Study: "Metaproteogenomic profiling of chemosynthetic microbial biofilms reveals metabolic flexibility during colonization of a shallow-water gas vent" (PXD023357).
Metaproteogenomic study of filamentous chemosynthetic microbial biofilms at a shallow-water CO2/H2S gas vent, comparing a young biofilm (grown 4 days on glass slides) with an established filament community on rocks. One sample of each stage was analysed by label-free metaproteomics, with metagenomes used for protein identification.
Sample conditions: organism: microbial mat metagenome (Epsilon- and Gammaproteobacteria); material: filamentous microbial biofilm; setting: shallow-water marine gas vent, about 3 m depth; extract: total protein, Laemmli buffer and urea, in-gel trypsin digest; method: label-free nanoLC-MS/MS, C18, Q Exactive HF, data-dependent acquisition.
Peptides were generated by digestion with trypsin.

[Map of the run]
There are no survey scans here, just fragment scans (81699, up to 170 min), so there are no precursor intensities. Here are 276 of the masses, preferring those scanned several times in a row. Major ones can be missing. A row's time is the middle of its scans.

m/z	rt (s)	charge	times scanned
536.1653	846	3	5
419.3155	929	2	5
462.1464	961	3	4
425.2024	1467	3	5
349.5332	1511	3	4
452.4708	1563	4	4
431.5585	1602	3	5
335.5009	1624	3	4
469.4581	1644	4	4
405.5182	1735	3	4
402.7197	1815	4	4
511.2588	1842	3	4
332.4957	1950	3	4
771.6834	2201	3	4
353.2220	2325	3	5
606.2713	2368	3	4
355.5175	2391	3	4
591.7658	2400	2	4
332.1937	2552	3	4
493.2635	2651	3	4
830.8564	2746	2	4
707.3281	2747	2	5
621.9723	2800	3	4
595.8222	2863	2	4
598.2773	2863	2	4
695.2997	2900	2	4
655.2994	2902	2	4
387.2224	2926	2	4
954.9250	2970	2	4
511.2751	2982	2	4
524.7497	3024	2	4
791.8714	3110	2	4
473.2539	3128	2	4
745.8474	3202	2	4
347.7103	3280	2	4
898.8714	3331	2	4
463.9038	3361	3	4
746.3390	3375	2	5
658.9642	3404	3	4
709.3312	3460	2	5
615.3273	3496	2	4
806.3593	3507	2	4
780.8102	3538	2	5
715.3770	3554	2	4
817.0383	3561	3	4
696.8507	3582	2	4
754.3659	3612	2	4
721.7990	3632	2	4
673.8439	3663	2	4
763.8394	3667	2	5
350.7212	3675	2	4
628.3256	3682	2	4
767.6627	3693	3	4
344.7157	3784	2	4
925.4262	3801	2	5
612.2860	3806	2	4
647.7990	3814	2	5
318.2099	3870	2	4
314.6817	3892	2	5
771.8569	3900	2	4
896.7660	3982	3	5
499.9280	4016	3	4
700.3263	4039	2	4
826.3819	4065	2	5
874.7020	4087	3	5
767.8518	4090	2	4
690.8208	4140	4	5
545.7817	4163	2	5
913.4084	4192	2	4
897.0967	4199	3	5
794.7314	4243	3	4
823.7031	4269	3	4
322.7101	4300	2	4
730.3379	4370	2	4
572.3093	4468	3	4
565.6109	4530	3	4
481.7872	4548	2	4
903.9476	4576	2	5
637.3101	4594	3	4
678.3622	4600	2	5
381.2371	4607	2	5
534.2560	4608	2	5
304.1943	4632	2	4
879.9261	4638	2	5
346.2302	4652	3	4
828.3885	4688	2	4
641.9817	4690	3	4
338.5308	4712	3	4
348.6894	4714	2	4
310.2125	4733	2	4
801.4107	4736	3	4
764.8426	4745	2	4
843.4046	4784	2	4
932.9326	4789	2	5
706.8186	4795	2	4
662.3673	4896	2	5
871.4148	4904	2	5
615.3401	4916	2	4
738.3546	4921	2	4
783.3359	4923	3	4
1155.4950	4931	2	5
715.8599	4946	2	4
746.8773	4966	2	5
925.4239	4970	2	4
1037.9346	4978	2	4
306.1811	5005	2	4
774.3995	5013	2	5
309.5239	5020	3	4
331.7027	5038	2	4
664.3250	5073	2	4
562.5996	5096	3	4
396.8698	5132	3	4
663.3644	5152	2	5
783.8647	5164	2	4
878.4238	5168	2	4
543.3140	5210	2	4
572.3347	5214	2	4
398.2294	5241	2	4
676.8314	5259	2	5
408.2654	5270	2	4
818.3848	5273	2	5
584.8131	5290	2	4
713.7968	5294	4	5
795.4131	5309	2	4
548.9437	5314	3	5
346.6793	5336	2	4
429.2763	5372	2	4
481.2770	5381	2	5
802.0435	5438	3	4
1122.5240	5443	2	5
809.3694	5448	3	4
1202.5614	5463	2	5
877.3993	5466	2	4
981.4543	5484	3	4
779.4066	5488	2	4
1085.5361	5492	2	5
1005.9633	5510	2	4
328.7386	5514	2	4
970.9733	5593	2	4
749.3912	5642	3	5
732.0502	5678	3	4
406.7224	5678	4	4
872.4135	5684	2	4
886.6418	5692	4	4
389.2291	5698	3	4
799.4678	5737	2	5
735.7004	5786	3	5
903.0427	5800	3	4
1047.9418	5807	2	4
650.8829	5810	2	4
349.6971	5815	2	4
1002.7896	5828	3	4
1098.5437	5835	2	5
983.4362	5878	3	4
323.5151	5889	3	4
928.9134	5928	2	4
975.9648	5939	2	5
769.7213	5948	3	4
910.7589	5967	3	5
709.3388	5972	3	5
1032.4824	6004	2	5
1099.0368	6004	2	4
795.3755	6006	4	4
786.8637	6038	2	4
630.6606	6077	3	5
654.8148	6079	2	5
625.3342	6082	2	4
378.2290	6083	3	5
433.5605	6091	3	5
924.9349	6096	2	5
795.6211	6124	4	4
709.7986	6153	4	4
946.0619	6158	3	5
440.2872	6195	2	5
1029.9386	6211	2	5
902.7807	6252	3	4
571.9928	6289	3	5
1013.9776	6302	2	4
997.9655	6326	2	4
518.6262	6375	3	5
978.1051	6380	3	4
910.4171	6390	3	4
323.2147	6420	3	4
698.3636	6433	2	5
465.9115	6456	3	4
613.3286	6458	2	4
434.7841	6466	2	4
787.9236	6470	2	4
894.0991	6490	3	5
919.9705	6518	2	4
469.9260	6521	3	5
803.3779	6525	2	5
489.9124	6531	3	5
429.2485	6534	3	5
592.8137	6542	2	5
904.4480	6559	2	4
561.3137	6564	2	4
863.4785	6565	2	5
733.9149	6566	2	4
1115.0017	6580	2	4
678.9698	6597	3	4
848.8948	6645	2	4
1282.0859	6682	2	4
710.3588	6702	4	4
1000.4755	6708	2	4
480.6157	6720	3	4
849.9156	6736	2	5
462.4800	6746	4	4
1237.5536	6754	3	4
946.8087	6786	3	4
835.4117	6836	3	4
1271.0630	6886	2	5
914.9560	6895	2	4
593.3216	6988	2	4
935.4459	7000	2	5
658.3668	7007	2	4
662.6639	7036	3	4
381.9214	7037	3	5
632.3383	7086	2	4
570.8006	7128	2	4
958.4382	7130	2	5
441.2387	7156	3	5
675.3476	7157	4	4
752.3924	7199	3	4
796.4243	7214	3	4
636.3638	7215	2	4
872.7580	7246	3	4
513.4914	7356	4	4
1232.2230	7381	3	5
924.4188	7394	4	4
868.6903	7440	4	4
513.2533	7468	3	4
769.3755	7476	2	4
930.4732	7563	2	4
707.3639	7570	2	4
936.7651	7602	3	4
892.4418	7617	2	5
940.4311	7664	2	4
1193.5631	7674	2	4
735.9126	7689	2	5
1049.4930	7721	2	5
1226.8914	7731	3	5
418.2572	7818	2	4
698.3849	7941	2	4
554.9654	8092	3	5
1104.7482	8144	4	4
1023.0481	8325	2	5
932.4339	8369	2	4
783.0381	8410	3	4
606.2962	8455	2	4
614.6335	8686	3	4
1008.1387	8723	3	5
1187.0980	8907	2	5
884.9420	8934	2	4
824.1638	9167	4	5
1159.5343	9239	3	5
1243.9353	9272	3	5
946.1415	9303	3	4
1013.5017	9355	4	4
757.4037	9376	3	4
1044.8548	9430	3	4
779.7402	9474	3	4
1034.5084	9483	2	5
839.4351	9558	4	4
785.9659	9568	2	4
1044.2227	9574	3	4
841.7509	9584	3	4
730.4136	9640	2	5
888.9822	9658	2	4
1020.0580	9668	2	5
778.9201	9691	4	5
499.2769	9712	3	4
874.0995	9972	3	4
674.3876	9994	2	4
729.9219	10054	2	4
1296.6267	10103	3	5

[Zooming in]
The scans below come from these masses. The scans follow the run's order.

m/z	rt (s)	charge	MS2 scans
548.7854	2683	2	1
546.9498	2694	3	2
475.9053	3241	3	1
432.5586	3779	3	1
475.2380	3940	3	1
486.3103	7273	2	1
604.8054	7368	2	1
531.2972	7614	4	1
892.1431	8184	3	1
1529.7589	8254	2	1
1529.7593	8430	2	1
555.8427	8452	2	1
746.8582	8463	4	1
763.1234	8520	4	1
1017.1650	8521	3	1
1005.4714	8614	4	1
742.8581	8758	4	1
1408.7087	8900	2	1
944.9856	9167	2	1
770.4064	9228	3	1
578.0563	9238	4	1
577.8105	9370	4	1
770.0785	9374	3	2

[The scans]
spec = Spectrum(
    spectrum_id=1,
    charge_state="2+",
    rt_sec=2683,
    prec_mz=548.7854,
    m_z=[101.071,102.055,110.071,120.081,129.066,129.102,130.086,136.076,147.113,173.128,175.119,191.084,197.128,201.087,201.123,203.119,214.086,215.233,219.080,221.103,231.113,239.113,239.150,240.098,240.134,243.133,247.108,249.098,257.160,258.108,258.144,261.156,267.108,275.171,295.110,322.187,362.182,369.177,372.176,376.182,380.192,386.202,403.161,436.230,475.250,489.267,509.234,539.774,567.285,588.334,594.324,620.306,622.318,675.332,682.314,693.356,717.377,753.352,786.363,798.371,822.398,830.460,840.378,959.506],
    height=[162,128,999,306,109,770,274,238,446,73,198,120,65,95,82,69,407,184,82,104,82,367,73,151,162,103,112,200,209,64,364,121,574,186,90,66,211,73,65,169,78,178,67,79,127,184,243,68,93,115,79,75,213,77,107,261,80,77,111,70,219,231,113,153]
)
Match: HEIELQEAK (confidence 99%)
Ion assignments:
immonium H: 110.071
y1-H2O: 129.102
b2: 267.108
y1: 147.113
a2: 239.113
y1-NH3: 130.086
b4: 509.234
y7: 830.460
b5: 622.318
b3-H2O: 362.182
b2-H2O: 249.098
immonium Q: 101.071
y8: 959.506
immonium E: 102.055
y4: 475.250
y5: 588.334
y2-NH3: 201.123
y6: 717.377
a5: 594.324
b3: 380.192
precursor-H2O^2+: 539.774
int(EIE): 372.176

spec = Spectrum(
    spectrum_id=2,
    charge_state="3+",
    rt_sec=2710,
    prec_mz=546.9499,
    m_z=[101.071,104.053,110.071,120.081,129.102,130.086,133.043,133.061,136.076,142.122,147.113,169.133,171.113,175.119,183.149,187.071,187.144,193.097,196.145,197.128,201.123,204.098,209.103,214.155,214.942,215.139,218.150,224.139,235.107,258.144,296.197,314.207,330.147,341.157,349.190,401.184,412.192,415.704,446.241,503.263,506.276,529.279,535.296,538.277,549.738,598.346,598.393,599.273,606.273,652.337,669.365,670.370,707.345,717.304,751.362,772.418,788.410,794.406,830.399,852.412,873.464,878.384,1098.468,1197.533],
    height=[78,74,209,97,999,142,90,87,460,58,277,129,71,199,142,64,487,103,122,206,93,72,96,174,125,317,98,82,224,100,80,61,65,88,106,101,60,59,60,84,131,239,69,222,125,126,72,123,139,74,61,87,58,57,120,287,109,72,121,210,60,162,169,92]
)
Match: KVTIVGYGSQGHAHAN (confidence 99%)
Ion assignments:
immonium Y: 136.076
immonium H: 110.071
y11: 1098.468
y9: 878.384
y6: 606.273
y11^2+: 549.738
y12^2+: 599.273
y12: 1197.533
y3: 341.157
y1: 133.061
int(VTI-H2O): 296.197
immonium Q: 101.071
y2: 204.098
b6: 598.393
y2-NH3: 187.071
int(VTI): 314.207
y4: 412.192
y7-NH3: 717.304

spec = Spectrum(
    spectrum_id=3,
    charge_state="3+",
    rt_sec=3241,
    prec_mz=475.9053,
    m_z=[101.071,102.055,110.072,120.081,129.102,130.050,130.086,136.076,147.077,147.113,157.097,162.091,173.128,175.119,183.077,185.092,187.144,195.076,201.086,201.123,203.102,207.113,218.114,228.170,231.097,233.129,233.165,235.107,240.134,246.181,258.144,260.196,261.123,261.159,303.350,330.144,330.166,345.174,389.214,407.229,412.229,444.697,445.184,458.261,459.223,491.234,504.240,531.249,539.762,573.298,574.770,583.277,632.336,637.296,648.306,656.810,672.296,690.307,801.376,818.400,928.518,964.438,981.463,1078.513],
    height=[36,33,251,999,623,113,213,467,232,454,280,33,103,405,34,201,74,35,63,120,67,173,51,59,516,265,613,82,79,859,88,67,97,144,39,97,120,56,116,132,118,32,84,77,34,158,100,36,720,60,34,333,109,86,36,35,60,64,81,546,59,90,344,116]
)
Match: LFSPYGEKDNQK (confidence 99%)
Ion assignments:
immonium F: 120.081
y9^2+: 539.762
y1-H2O: 129.102
a2: 233.165
y7: 818.400
immonium Y: 136.076
y1: 147.113
y8: 981.463
y10^2+: 583.277
int(SP-CO): 157.097
int(PY-CO): 233.129
y1-NH3: 130.086
int(SP): 185.092
int(FS-CO): 207.113
y8^2+: 491.234
b2: 261.159
y3: 389.214
y9: 1078.513
y5: 632.336
y4: 504.240
int(PY): 261.123
y8-NH3: 964.438
y2-NH3: 258.144
int(FS): 235.107
y7-NH3: 801.376
int(PYGEKD): 690.307
immonium Q: 101.071
y9-NH3^2+: 531.249
y11^2+: 656.810
immonium E: 102.055

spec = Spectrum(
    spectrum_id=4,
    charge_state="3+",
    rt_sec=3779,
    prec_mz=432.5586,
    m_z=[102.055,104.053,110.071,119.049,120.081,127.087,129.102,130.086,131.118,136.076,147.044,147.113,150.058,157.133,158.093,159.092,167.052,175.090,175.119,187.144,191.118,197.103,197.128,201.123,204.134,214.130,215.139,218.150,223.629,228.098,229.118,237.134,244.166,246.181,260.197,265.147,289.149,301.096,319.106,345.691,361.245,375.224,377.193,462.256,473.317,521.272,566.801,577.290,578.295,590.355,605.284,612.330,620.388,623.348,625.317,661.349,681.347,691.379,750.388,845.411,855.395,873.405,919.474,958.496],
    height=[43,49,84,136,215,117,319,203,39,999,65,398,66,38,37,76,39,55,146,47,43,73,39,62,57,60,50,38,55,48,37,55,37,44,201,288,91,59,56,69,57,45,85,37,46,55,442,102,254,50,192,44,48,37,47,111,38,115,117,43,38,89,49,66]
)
Match: YGRPMLGC(+57.02)TIK (confidence 99%)
Ion assignments:
immonium Y: 136.076
y10^2+: 566.801
y1: 147.113
y1-H2O: 129.102
y5: 578.295
y1-NH3: 130.086
y2: 260.197
b5: 605.284
y6: 691.379
a5: 577.290
b3: 377.193
int(GR): 214.130
int(GC(+57.02)T-H2O): 301.096
y3: 361.245
int(GC(+57.02)T): 319.106
y4: 521.272
int(TI): 215.139
immonium M: 104.053
y8: 919.474
int(TI-CO): 187.144
int(TI-H2O): 197.128

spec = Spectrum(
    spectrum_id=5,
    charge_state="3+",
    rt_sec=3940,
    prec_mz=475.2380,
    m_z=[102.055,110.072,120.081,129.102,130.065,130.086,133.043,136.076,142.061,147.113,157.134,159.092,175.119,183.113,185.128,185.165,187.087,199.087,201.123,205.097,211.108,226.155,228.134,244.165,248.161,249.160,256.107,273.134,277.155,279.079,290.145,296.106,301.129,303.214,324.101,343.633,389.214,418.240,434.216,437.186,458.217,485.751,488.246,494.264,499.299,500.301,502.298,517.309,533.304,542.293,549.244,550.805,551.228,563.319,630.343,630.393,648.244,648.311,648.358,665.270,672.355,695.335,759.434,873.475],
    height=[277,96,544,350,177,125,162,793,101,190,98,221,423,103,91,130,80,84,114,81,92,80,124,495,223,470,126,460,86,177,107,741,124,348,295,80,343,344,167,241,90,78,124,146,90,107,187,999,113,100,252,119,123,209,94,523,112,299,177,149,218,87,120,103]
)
Match: C(+57.02)YLNNELVDRK (confidence 99%)
Ion assignments:
y4: 517.309
immonium Y: 136.076
a2: 296.106
y5: 630.393
int(YL-CO): 249.160
y1-H2O: 129.102
y2: 303.214
y3: 418.240
b2: 324.101
immonium E: 102.055
b3: 437.186
y1: 147.113
a1: 133.043
b5: 665.270
y8^2+: 494.264
y1-NH3: 130.086
int(LN): 228.134
b4: 551.228
y6: 759.434
y9^2+: 550.805
b5-NH3: 648.244
y7: 873.475
y9-NH3^2+: 542.293
y4-H2O: 499.299
int(YL): 277.155
y8-NH3^2+: 485.751

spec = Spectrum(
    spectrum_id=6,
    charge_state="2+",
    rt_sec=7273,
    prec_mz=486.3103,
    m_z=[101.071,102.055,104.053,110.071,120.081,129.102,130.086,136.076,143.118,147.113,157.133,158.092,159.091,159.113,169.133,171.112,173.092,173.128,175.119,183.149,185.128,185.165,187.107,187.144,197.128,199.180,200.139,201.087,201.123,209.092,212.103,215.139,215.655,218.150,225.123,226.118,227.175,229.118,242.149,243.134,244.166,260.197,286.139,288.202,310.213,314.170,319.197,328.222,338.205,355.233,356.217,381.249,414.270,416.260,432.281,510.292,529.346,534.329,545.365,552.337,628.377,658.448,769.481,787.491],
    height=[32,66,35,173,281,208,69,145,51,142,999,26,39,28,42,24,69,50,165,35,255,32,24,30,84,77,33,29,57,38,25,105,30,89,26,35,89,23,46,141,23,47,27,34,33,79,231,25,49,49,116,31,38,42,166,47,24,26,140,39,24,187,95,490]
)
Match: ALELLATIK (confidence 95%)
Ion assignments:
a2: 157.133
y7: 787.491
b2: 185.128
y1-H2O: 129.102
y6: 658.448
y4: 432.281
y1: 147.113
int(LE): 243.134
y5: 545.365
int(LEL): 356.217
int(TI): 215.139
y7-H2O: 769.481
int(LL): 227.175
int(TI-H2O): 197.128
b3: 314.170
int(LL-CO): 199.180
y1-NH3: 130.086
int(AT): 173.092
immonium E: 102.055
int(LEL-H2O): 338.205
y2: 260.197
y4-H2O: 414.270
int(TI-CO): 187.144
int(LE-H2O): 225.123

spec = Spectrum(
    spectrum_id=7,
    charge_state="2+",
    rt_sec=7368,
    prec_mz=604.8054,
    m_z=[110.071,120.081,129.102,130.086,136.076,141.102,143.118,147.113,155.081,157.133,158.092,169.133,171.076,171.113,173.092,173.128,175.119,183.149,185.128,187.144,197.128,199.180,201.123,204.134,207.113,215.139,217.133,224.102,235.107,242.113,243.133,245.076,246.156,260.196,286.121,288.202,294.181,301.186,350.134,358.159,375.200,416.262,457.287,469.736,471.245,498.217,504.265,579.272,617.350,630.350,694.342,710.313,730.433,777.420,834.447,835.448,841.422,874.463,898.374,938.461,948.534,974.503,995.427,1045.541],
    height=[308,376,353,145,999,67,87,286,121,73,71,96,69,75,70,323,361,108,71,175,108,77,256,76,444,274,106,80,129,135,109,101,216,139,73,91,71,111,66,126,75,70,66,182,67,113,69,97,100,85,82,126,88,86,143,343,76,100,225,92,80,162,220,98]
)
Match: YADELLEDLK (confidence 99%)
Ion assignments:
immonium Y: 136.076
a2: 207.113
y1-H2O: 129.102
y1: 147.113
y8: 974.503
y1-NH3: 130.086
y2: 260.196
b2: 235.107
int(DEL): 358.159
y5: 617.350
y9: 1045.541
y6: 730.433
y4: 504.265
int(DELL): 471.245
b3: 350.134

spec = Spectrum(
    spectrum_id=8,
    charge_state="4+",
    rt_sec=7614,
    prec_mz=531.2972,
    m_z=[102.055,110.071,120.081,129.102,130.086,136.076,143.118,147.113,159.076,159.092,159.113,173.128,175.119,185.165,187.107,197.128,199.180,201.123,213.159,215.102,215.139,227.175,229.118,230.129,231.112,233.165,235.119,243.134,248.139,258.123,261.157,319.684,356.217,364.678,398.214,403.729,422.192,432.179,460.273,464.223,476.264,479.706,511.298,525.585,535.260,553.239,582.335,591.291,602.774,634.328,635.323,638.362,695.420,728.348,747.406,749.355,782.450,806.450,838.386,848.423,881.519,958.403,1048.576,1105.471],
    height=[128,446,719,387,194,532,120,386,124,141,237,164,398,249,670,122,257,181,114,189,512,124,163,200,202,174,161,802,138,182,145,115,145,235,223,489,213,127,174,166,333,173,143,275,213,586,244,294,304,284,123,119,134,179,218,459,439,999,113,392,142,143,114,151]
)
Match: LTHQLSASIESAVSLALHNK as its M+3 isotope (confidence 99%)
Ion assignments:
b2: 215.139
immonium H: 110.071
y7: 782.450
y1-H2O: 129.102
y1: 147.113
b9^2+: 476.264
y5: 582.335
y3: 398.214
y1-NH3: 130.086
y2: 261.157
y4: 511.298
y8: 881.519
y6: 695.420
immonium E: 102.055
b2-H2O: 197.128

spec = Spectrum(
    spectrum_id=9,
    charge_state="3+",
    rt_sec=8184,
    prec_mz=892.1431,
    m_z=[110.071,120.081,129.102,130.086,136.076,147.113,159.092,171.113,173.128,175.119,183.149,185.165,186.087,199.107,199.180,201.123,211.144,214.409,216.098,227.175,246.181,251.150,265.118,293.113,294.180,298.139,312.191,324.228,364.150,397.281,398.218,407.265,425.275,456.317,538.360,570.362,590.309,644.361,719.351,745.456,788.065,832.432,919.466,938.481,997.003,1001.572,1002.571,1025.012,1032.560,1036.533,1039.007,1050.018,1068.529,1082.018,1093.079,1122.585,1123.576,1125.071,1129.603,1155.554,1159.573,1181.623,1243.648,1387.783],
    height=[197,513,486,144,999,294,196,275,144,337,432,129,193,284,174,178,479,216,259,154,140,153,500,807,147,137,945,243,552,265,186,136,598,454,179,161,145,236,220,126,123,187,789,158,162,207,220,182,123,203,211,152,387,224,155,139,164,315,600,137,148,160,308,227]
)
Match: TPLIISGPAEDKSDLYQKM(+15.99)NPLVK as its M+1 isotope (confidence 90%)
Ion assignments:
immonium Y: 136.076
b3: 312.191
b4: 425.275
y1-H2O: 129.102
y4: 456.317
y19^2+: 1068.529
y20^2+: 1125.071
y1: 147.113
b2: 199.107
a2: 171.113
a4: 397.281
int(PLI): 324.228
y19-CH4SO^2+: 1036.533
y18^2+: 1025.012
b5: 538.360
y5: 570.362
y21^2+: 1181.623
y20-CH4SO^2+: 1093.079
b3-H2O: 294.180
y1-NH3: 130.086
y2: 246.181
int(PAE): 298.139
b4-H2O: 407.265

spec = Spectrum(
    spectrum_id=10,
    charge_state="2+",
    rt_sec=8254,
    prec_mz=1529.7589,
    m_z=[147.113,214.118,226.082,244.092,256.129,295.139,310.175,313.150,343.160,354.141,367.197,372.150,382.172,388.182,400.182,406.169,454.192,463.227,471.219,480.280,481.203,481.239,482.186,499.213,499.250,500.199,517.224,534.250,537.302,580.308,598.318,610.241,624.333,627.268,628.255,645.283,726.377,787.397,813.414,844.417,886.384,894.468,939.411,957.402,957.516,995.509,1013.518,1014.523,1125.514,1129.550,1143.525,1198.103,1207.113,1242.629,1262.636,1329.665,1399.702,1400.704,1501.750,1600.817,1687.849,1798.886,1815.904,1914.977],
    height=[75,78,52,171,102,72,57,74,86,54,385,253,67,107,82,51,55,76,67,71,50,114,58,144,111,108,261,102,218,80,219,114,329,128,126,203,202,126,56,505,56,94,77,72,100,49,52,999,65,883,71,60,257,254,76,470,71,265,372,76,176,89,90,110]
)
Match: SSVNEQPGSASVVQSVSSSLNGIGYSGIGYK (confidence 99%)
Ion assignments:
y10: 1014.523
y8: 844.417
y3: 367.197
y6: 624.333
b5: 517.224
int(NEQ): 372.150
y5: 537.302
b6: 645.283
int(NE): 244.092
b5-H2O: 499.213
b6-H2O: 627.268
y7: 787.397
b6-NH3: 628.255
int(PGSASV): 499.250
b5-NH3: 500.199
b4: 388.182
b3-H2O: 256.129
y18-H2O: 1798.886
int(VNE): 343.160
int(PGSAS): 400.182
int(VN): 214.118
b10-H2O: 939.411
y26-H2O^2+: 1262.636
y1: 147.113
int(PGSA): 313.150
y4: 480.280
b12: 1143.525
int(VNEQ): 471.219
b12-H2O: 1125.514
y2: 310.175
b9: 886.384
int(NEQ-H2O): 354.141
int(NE-H2O): 226.082

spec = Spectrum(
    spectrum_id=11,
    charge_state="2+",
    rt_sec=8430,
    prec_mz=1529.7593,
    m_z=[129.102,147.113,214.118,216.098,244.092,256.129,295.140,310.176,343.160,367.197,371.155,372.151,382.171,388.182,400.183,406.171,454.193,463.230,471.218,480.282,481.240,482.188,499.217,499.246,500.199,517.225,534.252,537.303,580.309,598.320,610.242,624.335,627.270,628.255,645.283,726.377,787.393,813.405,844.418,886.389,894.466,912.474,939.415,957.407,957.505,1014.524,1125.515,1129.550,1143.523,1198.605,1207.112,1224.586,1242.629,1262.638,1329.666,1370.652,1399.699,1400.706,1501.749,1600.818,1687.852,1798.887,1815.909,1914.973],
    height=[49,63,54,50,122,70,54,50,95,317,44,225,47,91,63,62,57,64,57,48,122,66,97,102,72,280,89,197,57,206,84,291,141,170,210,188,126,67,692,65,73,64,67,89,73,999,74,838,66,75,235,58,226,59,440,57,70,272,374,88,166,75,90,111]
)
Same precursor as scan 10, but 3 min later. Shared peaks include scan 10's y2, y3, y4, y5, y6, y7, y8 and y10.
Match: SSVNEQPGSASVVQSVSSSLNGIGYSGIGYK (confidence 99%)
Ion assignments:
y10: 1014.524
y8: 844.418
y3: 367.197
y6: 624.335
b5: 517.225
int(NEQ): 372.151
b6: 645.283
y5: 537.303
b6-NH3: 628.255
b6-H2O: 627.270
y7: 787.393
int(NE): 244.092
b5-H2O: 499.217
int(VNE): 343.160
b4: 388.182
y18-H2O: 1798.887
y25-H2O^2+: 1198.605
b12-H2O: 1125.515
y9: 957.505
b5-NH3: 500.199
b3-H2O: 256.129
b10-H2O: 939.415
b12: 1143.523
b9: 886.389
y1: 147.113
int(PGSAS): 400.183
y26-H2O^2+: 1262.638
b13-H2O: 1224.586
int(VNEQ): 471.218
b14: 1370.652
int(VN): 214.118
y2: 310.176
int(QS): 216.098
y1-H2O: 129.102
y4: 480.282
b4-NH3: 371.155

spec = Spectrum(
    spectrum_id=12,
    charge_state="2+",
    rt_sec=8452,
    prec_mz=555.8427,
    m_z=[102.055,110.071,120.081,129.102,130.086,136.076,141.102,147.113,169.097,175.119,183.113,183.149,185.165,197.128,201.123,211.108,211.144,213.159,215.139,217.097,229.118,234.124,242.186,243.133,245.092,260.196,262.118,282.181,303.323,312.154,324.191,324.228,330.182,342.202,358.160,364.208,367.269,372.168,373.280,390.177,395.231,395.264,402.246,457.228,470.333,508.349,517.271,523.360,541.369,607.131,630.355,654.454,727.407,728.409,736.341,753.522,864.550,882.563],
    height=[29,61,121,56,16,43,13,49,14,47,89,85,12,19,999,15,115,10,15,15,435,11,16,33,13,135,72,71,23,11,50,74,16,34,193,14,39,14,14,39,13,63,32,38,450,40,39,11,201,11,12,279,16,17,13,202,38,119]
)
Match: DLEVLAPILK (confidence 99%)
Ion assignments:
a2: 201.123
y4: 470.333
b2: 229.118
y6: 654.454
y7: 753.522
y5: 541.369
b3: 358.160
y2: 260.196
y8: 882.563
int(PI): 211.144
int(PI-CO): 183.149
int(PIL): 324.228
int(LAP): 282.181
int(LAPI): 395.264
y1-H2O: 129.102
int(LEV-H2O): 324.191
y1: 147.113
y8-H2O: 864.550
b4: 457.228
int(LEV): 342.202
int(LE): 243.133
immonium E: 102.055
y2-H2O: 242.186
y1-NH3: 130.086
b2-H2O: 211.108
int(LE-CO): 215.139
int(AP): 169.097
y3: 373.280
int(AP-CO): 141.102
int(VL-CO): 185.165
int(VL): 213.159

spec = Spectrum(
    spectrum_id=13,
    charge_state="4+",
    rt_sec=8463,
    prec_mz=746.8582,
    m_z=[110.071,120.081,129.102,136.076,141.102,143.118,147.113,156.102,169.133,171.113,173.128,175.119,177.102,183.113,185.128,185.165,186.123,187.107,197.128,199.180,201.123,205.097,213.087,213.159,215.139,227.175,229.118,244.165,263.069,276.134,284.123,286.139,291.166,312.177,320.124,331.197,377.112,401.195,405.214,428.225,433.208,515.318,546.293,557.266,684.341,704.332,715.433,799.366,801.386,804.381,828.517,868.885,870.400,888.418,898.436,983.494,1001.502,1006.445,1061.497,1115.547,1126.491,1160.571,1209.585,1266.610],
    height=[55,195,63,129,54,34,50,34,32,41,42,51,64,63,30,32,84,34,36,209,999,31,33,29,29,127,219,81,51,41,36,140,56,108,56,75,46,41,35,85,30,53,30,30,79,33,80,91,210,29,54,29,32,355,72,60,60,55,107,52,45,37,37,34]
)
Match: DLGFDLLVHSNPEGIDM(+15.99)NISPFEHGSK (confidence 90%)
Ion assignments:
a2: 201.123
y8: 888.418
b2: 229.118
y7: 801.386
int(LL-CO): 199.180
immonium F: 120.081
b3: 286.139
int(LL): 227.175
y4: 428.225
int(GF-CO): 177.102
y1-H2O: 129.102
y9-H2O: 983.494
y9: 1001.502
int(GFD): 320.124
y3: 291.166
immonium H: 110.071
y10: 1115.547
int(DM(+15.99)): 263.069
y1: 147.113
int(DM(+15.99)N): 377.112
y7^2+: 401.195
int(LG): 171.113
int(PEG): 284.123
a4: 405.214
int(LG-CO): 143.118
y6: 704.332
int(LV-CO): 185.165
int(GF): 205.097
y5: 557.266
b4: 433.208
int(LV): 213.159

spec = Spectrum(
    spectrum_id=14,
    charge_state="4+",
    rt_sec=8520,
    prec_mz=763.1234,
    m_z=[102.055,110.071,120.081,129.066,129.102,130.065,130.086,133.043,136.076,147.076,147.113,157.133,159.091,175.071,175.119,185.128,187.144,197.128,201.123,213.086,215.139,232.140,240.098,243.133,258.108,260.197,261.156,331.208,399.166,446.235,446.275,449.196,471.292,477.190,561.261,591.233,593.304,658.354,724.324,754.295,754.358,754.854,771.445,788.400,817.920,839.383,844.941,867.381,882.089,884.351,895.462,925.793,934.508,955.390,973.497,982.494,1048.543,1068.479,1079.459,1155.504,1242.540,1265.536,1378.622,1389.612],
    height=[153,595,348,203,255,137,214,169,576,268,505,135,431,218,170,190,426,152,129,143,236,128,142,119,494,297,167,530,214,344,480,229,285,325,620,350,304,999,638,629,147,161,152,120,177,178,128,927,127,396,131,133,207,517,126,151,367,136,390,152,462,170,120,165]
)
Match: GSTLESLTHLNVLEYFSSIAC(+57.02)YDDVGR as its M+3 isotope (confidence 85%)
Ion assignments:
y6: 724.324
y5: 561.261
immonium H: 110.071
immonium Y: 136.076
y3: 331.208
y8: 955.390
y11: 1242.540
y7: 884.351
immonium F: 120.081
y4: 446.235
y1: 175.119
immonium C(cam): 133.043
y12: 1389.612
immonium E: 102.055
y10: 1155.504
y9: 1068.479
y2: 232.140

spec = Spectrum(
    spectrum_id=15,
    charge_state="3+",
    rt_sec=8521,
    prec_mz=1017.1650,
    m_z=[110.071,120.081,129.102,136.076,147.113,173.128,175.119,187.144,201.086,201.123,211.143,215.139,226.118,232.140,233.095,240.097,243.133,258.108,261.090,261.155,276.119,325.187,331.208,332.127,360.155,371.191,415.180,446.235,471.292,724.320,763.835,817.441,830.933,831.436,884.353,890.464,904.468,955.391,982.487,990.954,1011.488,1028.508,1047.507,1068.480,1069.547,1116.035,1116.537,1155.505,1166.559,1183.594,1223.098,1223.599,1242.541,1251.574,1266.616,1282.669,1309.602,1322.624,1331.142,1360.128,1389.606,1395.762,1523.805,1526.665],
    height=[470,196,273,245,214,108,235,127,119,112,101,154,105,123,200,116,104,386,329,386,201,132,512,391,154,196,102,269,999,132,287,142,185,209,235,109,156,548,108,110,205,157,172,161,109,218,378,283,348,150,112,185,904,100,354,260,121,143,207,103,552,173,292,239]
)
Match: GSTLESLTHLNVLEYFSSIAC(+57.02)YDDVGR as its M+3 isotope (confidence 85%) or GSTLESLTHLN(+0.98)VLEYFSSIAC(+57.02)YDDVGR as its M+2 isotope (confidence 5%)
The 1 Da shift has two readings: isotope or deamidation.
Ion assignments for the first candidate:
y11: 1242.541
y12: 1389.606
y8: 955.391
y3: 331.208
immonium H: 110.071
y10: 1155.505
y4: 446.235
immonium Y: 136.076
y1: 175.119
y7: 884.353
immonium F: 120.081
y9: 1068.480
y6: 724.320
y2: 232.140

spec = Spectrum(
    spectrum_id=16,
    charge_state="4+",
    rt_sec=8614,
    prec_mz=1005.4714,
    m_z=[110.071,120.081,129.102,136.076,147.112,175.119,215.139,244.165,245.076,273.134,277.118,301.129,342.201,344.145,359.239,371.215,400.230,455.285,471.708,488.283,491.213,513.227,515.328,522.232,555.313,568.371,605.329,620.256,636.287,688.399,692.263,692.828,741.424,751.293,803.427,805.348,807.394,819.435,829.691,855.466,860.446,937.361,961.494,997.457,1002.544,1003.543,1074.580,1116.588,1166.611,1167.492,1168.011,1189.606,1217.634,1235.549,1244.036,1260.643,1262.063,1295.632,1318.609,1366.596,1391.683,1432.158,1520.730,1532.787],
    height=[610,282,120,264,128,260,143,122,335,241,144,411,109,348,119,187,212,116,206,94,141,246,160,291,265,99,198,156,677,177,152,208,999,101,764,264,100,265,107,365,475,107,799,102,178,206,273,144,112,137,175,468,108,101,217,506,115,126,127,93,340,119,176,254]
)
Match: HYFDEIHTIDILDC(+57.02)NAGDHGYPFATNFNPEINLR (confidence 90%)
Ion assignments:
y6: 741.424
b10^2+: 636.287
immonium H: 110.071
b2: 301.129
y7: 855.466
int(DE): 245.076
b8^2+: 522.232
immonium F: 120.081
immonium Y: 136.076
b6: 805.348
y1: 175.119
y13: 1532.787
b8-H2O^2+: 513.227
a2: 273.134
b21^2+: 1244.036
b11^2+: 692.828
b7^2+: 471.708
y8 isotope: 1003.543
y6^2+: 371.215
y8: 1002.544
y4: 515.328
b5: 692.263
y9: 1116.588
int(TI): 215.139
y25^2+: 1432.158
int(IDIL): 455.285
int(IDI): 342.201
y10: 1217.634
b21^3+: 829.691

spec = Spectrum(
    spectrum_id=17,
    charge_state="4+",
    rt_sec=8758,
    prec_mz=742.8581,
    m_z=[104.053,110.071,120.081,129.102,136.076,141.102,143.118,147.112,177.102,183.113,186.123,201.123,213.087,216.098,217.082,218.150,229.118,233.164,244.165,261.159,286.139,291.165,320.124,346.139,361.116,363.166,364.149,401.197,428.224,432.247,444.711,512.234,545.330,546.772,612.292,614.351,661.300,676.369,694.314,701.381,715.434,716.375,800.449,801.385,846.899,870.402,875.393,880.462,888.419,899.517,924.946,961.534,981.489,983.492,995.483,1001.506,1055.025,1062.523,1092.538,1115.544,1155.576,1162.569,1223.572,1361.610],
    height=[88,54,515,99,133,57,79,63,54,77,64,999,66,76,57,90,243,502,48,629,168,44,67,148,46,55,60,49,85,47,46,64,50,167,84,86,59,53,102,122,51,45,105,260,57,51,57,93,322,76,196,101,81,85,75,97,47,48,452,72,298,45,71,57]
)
Relative to scan 13, the neutral mass is about 16.00 Da lighter. The peaks in common include scan 13's y1, y3, y4, y7, y7^2+, y8, y9 and y10.
Match: DLGFDLLVHSNPEGIDMNISPFEHGSK (confidence 90%)
Ion assignments:
a2: 201.123
immonium F: 120.081
y8: 888.419
y7: 801.385
b2: 229.118
b3: 286.139
y1-H2O: 129.102
y9: 1001.506
immonium M: 104.053
y9-H2O: 983.492
y4: 428.224
y10: 1115.544
int(GFD): 320.124
int(PEGID): 512.234
y1: 147.112
y12: 1361.610
immonium H: 110.071
y8-H2O: 870.402
y7^2+: 401.197
int(DMN): 361.116
y8^2+: 444.711
y3: 291.165

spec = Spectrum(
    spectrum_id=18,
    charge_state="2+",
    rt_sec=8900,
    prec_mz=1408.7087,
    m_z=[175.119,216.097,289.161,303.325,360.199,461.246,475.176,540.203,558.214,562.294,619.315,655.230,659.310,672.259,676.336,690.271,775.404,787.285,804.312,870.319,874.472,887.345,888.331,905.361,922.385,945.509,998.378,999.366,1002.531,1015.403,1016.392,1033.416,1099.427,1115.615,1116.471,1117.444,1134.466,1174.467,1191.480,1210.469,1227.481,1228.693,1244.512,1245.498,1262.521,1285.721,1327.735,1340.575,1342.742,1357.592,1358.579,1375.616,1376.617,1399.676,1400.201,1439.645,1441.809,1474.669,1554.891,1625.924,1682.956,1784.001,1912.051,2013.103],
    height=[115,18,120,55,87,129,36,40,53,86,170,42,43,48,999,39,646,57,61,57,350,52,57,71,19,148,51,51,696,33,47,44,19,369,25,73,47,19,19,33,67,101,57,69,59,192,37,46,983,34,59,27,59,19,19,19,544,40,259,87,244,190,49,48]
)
Match: NADGTTNN(+0.98)TQTAAVIGGLLGAVVGGTTANR as its M+1 isotope (confidence 40%) or NADGTTN(+0.98)NTQTAAVIGGLLGAVVGGTTANR as its M+1 isotope (confidence 35%) or NADGTTNNTQ(+0.98)TAAVIGGLLGAVVGGTTANR as its M+1 isotope (confidence 10%) or N(+0.98)ADGTTNNTQTAAVIGGLLGAVVGGTTANR as its M+1 isotope (confidence 5%)
Ion assignments for the first candidate:
y7: 676.336
y15: 1342.742
y11: 1002.531
y8: 775.404
y12: 1115.615
y9: 874.472
y17: 1554.891
y14: 1285.721
y6: 619.315
y10: 945.509
y4: 461.246
y2: 289.161
y1: 175.119
y13: 1228.693
y3: 360.199
y18: 1625.924
y5: 562.294
y7-NH3: 659.310
int(TN): 216.097

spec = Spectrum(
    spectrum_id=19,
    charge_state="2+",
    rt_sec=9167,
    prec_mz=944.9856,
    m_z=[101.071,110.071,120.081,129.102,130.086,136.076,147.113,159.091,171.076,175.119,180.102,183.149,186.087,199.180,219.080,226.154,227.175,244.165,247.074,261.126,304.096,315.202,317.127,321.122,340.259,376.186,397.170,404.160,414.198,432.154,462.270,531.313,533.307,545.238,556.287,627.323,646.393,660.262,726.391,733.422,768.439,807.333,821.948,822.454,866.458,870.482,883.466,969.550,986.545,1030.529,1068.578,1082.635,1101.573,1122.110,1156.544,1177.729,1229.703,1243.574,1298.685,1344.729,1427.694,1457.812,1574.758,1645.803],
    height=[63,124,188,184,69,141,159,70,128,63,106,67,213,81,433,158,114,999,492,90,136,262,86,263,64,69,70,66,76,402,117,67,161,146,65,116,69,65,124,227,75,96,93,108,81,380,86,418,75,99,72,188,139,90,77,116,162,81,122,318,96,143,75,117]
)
Match: DMGQIDFIVHSIAFAPK (confidence 99%)
Ion assignments:
y2: 244.165
b2: 247.074
a2: 219.080
y9: 969.550
b4: 432.154
y8: 870.482
y12: 1344.729
y3: 315.202
y7: 733.422
int(GQ): 186.087
immonium F: 120.081
y10: 1082.635
y1-H2O: 129.102
y11: 1229.703
y5: 533.307
y1: 147.113
y2-H2O: 226.154
b5: 545.238
y13: 1457.812
b3: 304.096
immonium H: 110.071
b15: 1645.803
y4: 462.270
y15^2+ isotope: 822.454
b13: 1427.694
b7: 807.333
y15^2+: 821.948
int(MGQ): 317.127
b11: 1243.574
b10: 1156.544
int(GQID): 414.198
b14: 1574.758
y1-NH3: 130.086
int(IDF): 376.186
y6: 646.393
a4: 404.160
b6: 660.262
immonium Q: 101.071

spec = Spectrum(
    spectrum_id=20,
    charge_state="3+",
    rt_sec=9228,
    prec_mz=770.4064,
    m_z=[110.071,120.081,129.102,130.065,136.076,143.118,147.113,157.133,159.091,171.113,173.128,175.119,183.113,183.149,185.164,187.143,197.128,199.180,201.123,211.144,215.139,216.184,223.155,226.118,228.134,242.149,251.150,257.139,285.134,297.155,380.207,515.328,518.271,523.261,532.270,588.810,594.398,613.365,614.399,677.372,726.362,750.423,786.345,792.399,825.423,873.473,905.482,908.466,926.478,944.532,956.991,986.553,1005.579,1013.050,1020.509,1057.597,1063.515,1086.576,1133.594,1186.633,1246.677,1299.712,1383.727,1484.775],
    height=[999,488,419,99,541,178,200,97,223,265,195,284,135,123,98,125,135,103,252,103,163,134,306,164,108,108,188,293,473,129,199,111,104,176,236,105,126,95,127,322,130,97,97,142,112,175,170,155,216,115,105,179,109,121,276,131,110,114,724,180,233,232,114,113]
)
Match: HFIN(+0.98)NVVTHILDLDFQNIR (confidence 35%) or HFINN(+0.98)VVTHILDLDFQNIR (confidence 30%) or HFLNN(+0.98)VVTHILDLDFQNIR (confidence 30%)
Ion assignments for the first candidate:
immonium H: 110.071
y9: 1133.594
immonium F: 120.081
b2: 285.134
y5: 677.372
int(HI-CO): 223.155
a2: 257.139
y1: 175.119
y8: 1020.509
int(VT): 201.123
b9^2+: 532.270
y10: 1246.677
b8: 926.478
b3-H2O: 380.207
int(VT-CO): 173.128
int(HI): 251.150
b9-H2O^2+: 523.261
y7: 905.482
b8-H2O: 908.466
y6: 792.399
int(VT-H2O): 183.113
b6: 726.362
y18^2+: 1086.576
y11: 1383.727
y12: 1484.775
b7: 825.423
int(NI): 228.134
b10^2+: 588.810

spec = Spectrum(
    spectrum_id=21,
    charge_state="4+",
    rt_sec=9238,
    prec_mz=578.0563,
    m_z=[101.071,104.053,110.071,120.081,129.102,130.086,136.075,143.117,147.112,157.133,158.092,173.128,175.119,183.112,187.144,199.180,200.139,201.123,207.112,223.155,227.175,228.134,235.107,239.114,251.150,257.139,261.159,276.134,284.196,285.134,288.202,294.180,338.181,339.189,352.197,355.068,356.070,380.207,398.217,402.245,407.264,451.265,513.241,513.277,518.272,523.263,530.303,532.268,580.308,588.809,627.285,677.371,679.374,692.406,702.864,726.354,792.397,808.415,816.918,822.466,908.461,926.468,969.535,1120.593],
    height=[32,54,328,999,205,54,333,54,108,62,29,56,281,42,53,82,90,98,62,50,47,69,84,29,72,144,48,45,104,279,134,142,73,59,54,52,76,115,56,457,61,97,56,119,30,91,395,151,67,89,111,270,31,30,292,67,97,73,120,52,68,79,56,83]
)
Match: HFIN(+0.98)NVVTHILDLDFQNIR (confidence 45%) or HFLN(+0.98)NVVTHILDLDFQNIR (confidence 45%) or HFINN(+0.98)VVTHILDLDFQNIR (confidence 5%)
Ion assignments for the first candidate:
immonium F: 120.081
y3: 402.245
y4: 530.303
immonium H: 110.071
b12^2+: 702.864
y1: 175.119
b2: 285.134
y5: 677.371
b9^2+: 532.268
a2: 257.139
y2: 288.202
b14^2+: 816.918
y4-NH3: 513.277
b3-H2O: 380.207
b5: 627.285
int(VT): 201.123
int(VTHI): 451.265
y6: 792.397
b9-H2O^2+: 523.263
int(NI-CO): 200.139
b10^2+: 588.809
int(IL-CO): 199.180
b8: 926.468
int(VTH): 338.181
int(HI): 251.150
int(NI): 228.134
b8-H2O: 908.461
b6: 726.354
y5^2+: 339.189
b4: 513.241
b3: 398.217
int(VT-CO): 173.128
int(THI): 352.197
int(HI-CO): 223.155
int(FI): 261.159
int(IL): 227.175
int(FQ): 276.134
int(VT-H2O): 183.112
immonium Q: 101.071
int(TH): 239.114
y1-NH3: 158.092

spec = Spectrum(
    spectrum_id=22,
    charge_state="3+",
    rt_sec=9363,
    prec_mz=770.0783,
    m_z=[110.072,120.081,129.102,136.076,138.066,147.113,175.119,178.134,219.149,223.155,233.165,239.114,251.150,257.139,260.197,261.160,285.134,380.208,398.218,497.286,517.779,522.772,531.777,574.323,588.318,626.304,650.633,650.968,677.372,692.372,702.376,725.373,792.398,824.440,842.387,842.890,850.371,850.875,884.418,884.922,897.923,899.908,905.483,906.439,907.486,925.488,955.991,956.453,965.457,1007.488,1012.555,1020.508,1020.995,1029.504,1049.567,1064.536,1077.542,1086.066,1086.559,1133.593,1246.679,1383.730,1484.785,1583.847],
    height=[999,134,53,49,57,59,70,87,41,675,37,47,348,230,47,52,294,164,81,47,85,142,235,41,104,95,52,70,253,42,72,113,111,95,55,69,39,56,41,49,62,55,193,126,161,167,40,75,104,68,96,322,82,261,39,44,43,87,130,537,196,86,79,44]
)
Match: HFINNVVTHILDLDFQNIR (confidence 50%) or HFLNNVVTHILDLDFQNIR (confidence 50%)
The I/L forms fit the peaks equally well.
Ion assignments for the first candidate:
immonium H: 110.072
int(HI-CO): 223.155
y9: 1133.593
int(HI): 251.150
y8: 1020.508
b2: 285.134
y5: 677.372
b9^2+: 531.777
a2: 257.139
y10: 1246.679
y7: 905.483
b8: 925.488
b3-H2O: 380.208
b8-H2O: 907.486
b9-H2O^2+: 522.772
immonium F: 120.081
b6: 725.373
y6: 792.398
b10^2+: 588.318
y17^2+: 1012.555
b5: 626.304
b7: 824.440
y11: 1383.730
b3: 398.218
y12: 1484.785
b12^2+: 702.376
y1: 175.119
int(FI): 261.160
int(TH): 239.114
y13: 1583.847
y11^2+: 692.372
int(FI-CO): 233.165

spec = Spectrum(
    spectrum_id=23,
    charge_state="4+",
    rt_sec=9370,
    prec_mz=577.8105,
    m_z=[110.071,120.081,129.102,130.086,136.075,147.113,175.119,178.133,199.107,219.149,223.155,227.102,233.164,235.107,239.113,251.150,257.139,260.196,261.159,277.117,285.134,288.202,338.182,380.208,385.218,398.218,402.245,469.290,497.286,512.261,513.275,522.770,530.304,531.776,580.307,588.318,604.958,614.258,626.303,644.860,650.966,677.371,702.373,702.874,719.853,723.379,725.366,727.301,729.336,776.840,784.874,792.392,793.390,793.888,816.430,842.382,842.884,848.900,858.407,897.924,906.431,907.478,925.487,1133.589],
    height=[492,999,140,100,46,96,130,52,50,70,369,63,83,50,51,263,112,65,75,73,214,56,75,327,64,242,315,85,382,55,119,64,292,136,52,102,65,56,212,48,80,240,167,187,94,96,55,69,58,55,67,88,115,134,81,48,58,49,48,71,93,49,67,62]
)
Match: HFINNVVTHILDLDFQNIR (confidence 50%) or HFLNNVVTHILDLDFQNIR (confidence 50%)
The I/L forms fit the peaks equally well.
Ion assignments for the first candidate:
immonium F: 120.081
immonium H: 110.071
int(HI-CO): 223.155
b3-H2O: 380.208
y3: 402.245
y4: 530.304
int(HI): 251.150
b3: 398.218
y5: 677.371
b2: 285.134
b5: 626.303
b12^2+ isotope: 702.874
b12^2+: 702.373
b9^2+: 531.776
y1: 175.119
y4-NH3: 513.275
a2: 257.139
b10^2+: 588.318
y6: 792.392
int(FI-CO): 233.164
b14^2+: 816.430
int(FI): 261.159
int(VTH): 338.182
b8: 925.487
y3-NH3: 385.218
b9-H2O^2+: 522.770
y9: 1133.589
y2: 288.202
b6: 725.366
b4: 512.261
int(TH): 239.113
b8-H2O: 907.478
b11^2+: 644.860

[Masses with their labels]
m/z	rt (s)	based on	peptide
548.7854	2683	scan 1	HEIELQEAK
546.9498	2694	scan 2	KVTIVGYGSQGHAHAN
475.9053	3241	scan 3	LFSPYGEKDNQK
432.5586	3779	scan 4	YGRPMLGC(+57.02)TIK
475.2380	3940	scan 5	C(+57.02)YLNNELVDRK
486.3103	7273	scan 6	ALELLATIK
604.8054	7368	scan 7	YADELLEDLK
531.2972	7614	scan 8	LTHQLSASIESAVSLALHNK as its M+3 isotope
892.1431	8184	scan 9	TPLIISGPAEDKSDLYQKM(+15.99)NPLVK as its M+1 isotope
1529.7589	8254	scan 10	SSVNEQPGSASVVQSVSSSLNGIGYSGIGYK
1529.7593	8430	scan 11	SSVNEQPGSASVVQSVSSSLNGIGYSGIGYK
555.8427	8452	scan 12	DLEVLAPILK
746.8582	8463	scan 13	DLGFDLLVHSNPEGIDM(+15.99)NISPFEHGSK
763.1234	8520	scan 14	GSTLESLTHLNVLEYFSSIAC(+57.02)YDDVGR as its M+3 isotope
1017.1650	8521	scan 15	GSTLESLTHLNVLEYFSSIAC(+57.02)YDDVGR as its M+3 isotope
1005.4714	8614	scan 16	HYFDEIHTIDILDC(+57.02)NAGDHGYPFATNFNPEINLR
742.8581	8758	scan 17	DLGFDLLVHSNPEGIDMNISPFEHGSK
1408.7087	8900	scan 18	NADGTTNN(+0.98)TQTAAVIGGLLGAVVGGTTANR as its M+1 isotope (uncertain)
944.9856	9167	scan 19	DMGQIDFIVHSIAFAPK
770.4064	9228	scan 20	HFIN(+0.98)NVVTHILDLDFQNIR (site uncertain)
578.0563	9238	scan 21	HFIN(+0.98)NVVTHILDLDFQNIR (site uncertain)
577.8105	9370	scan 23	HFINNVVTHILDLDFQNIR (I or L uncertain)
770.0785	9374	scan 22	HFINNVVTHILDLDFQNIR (I or L uncertain)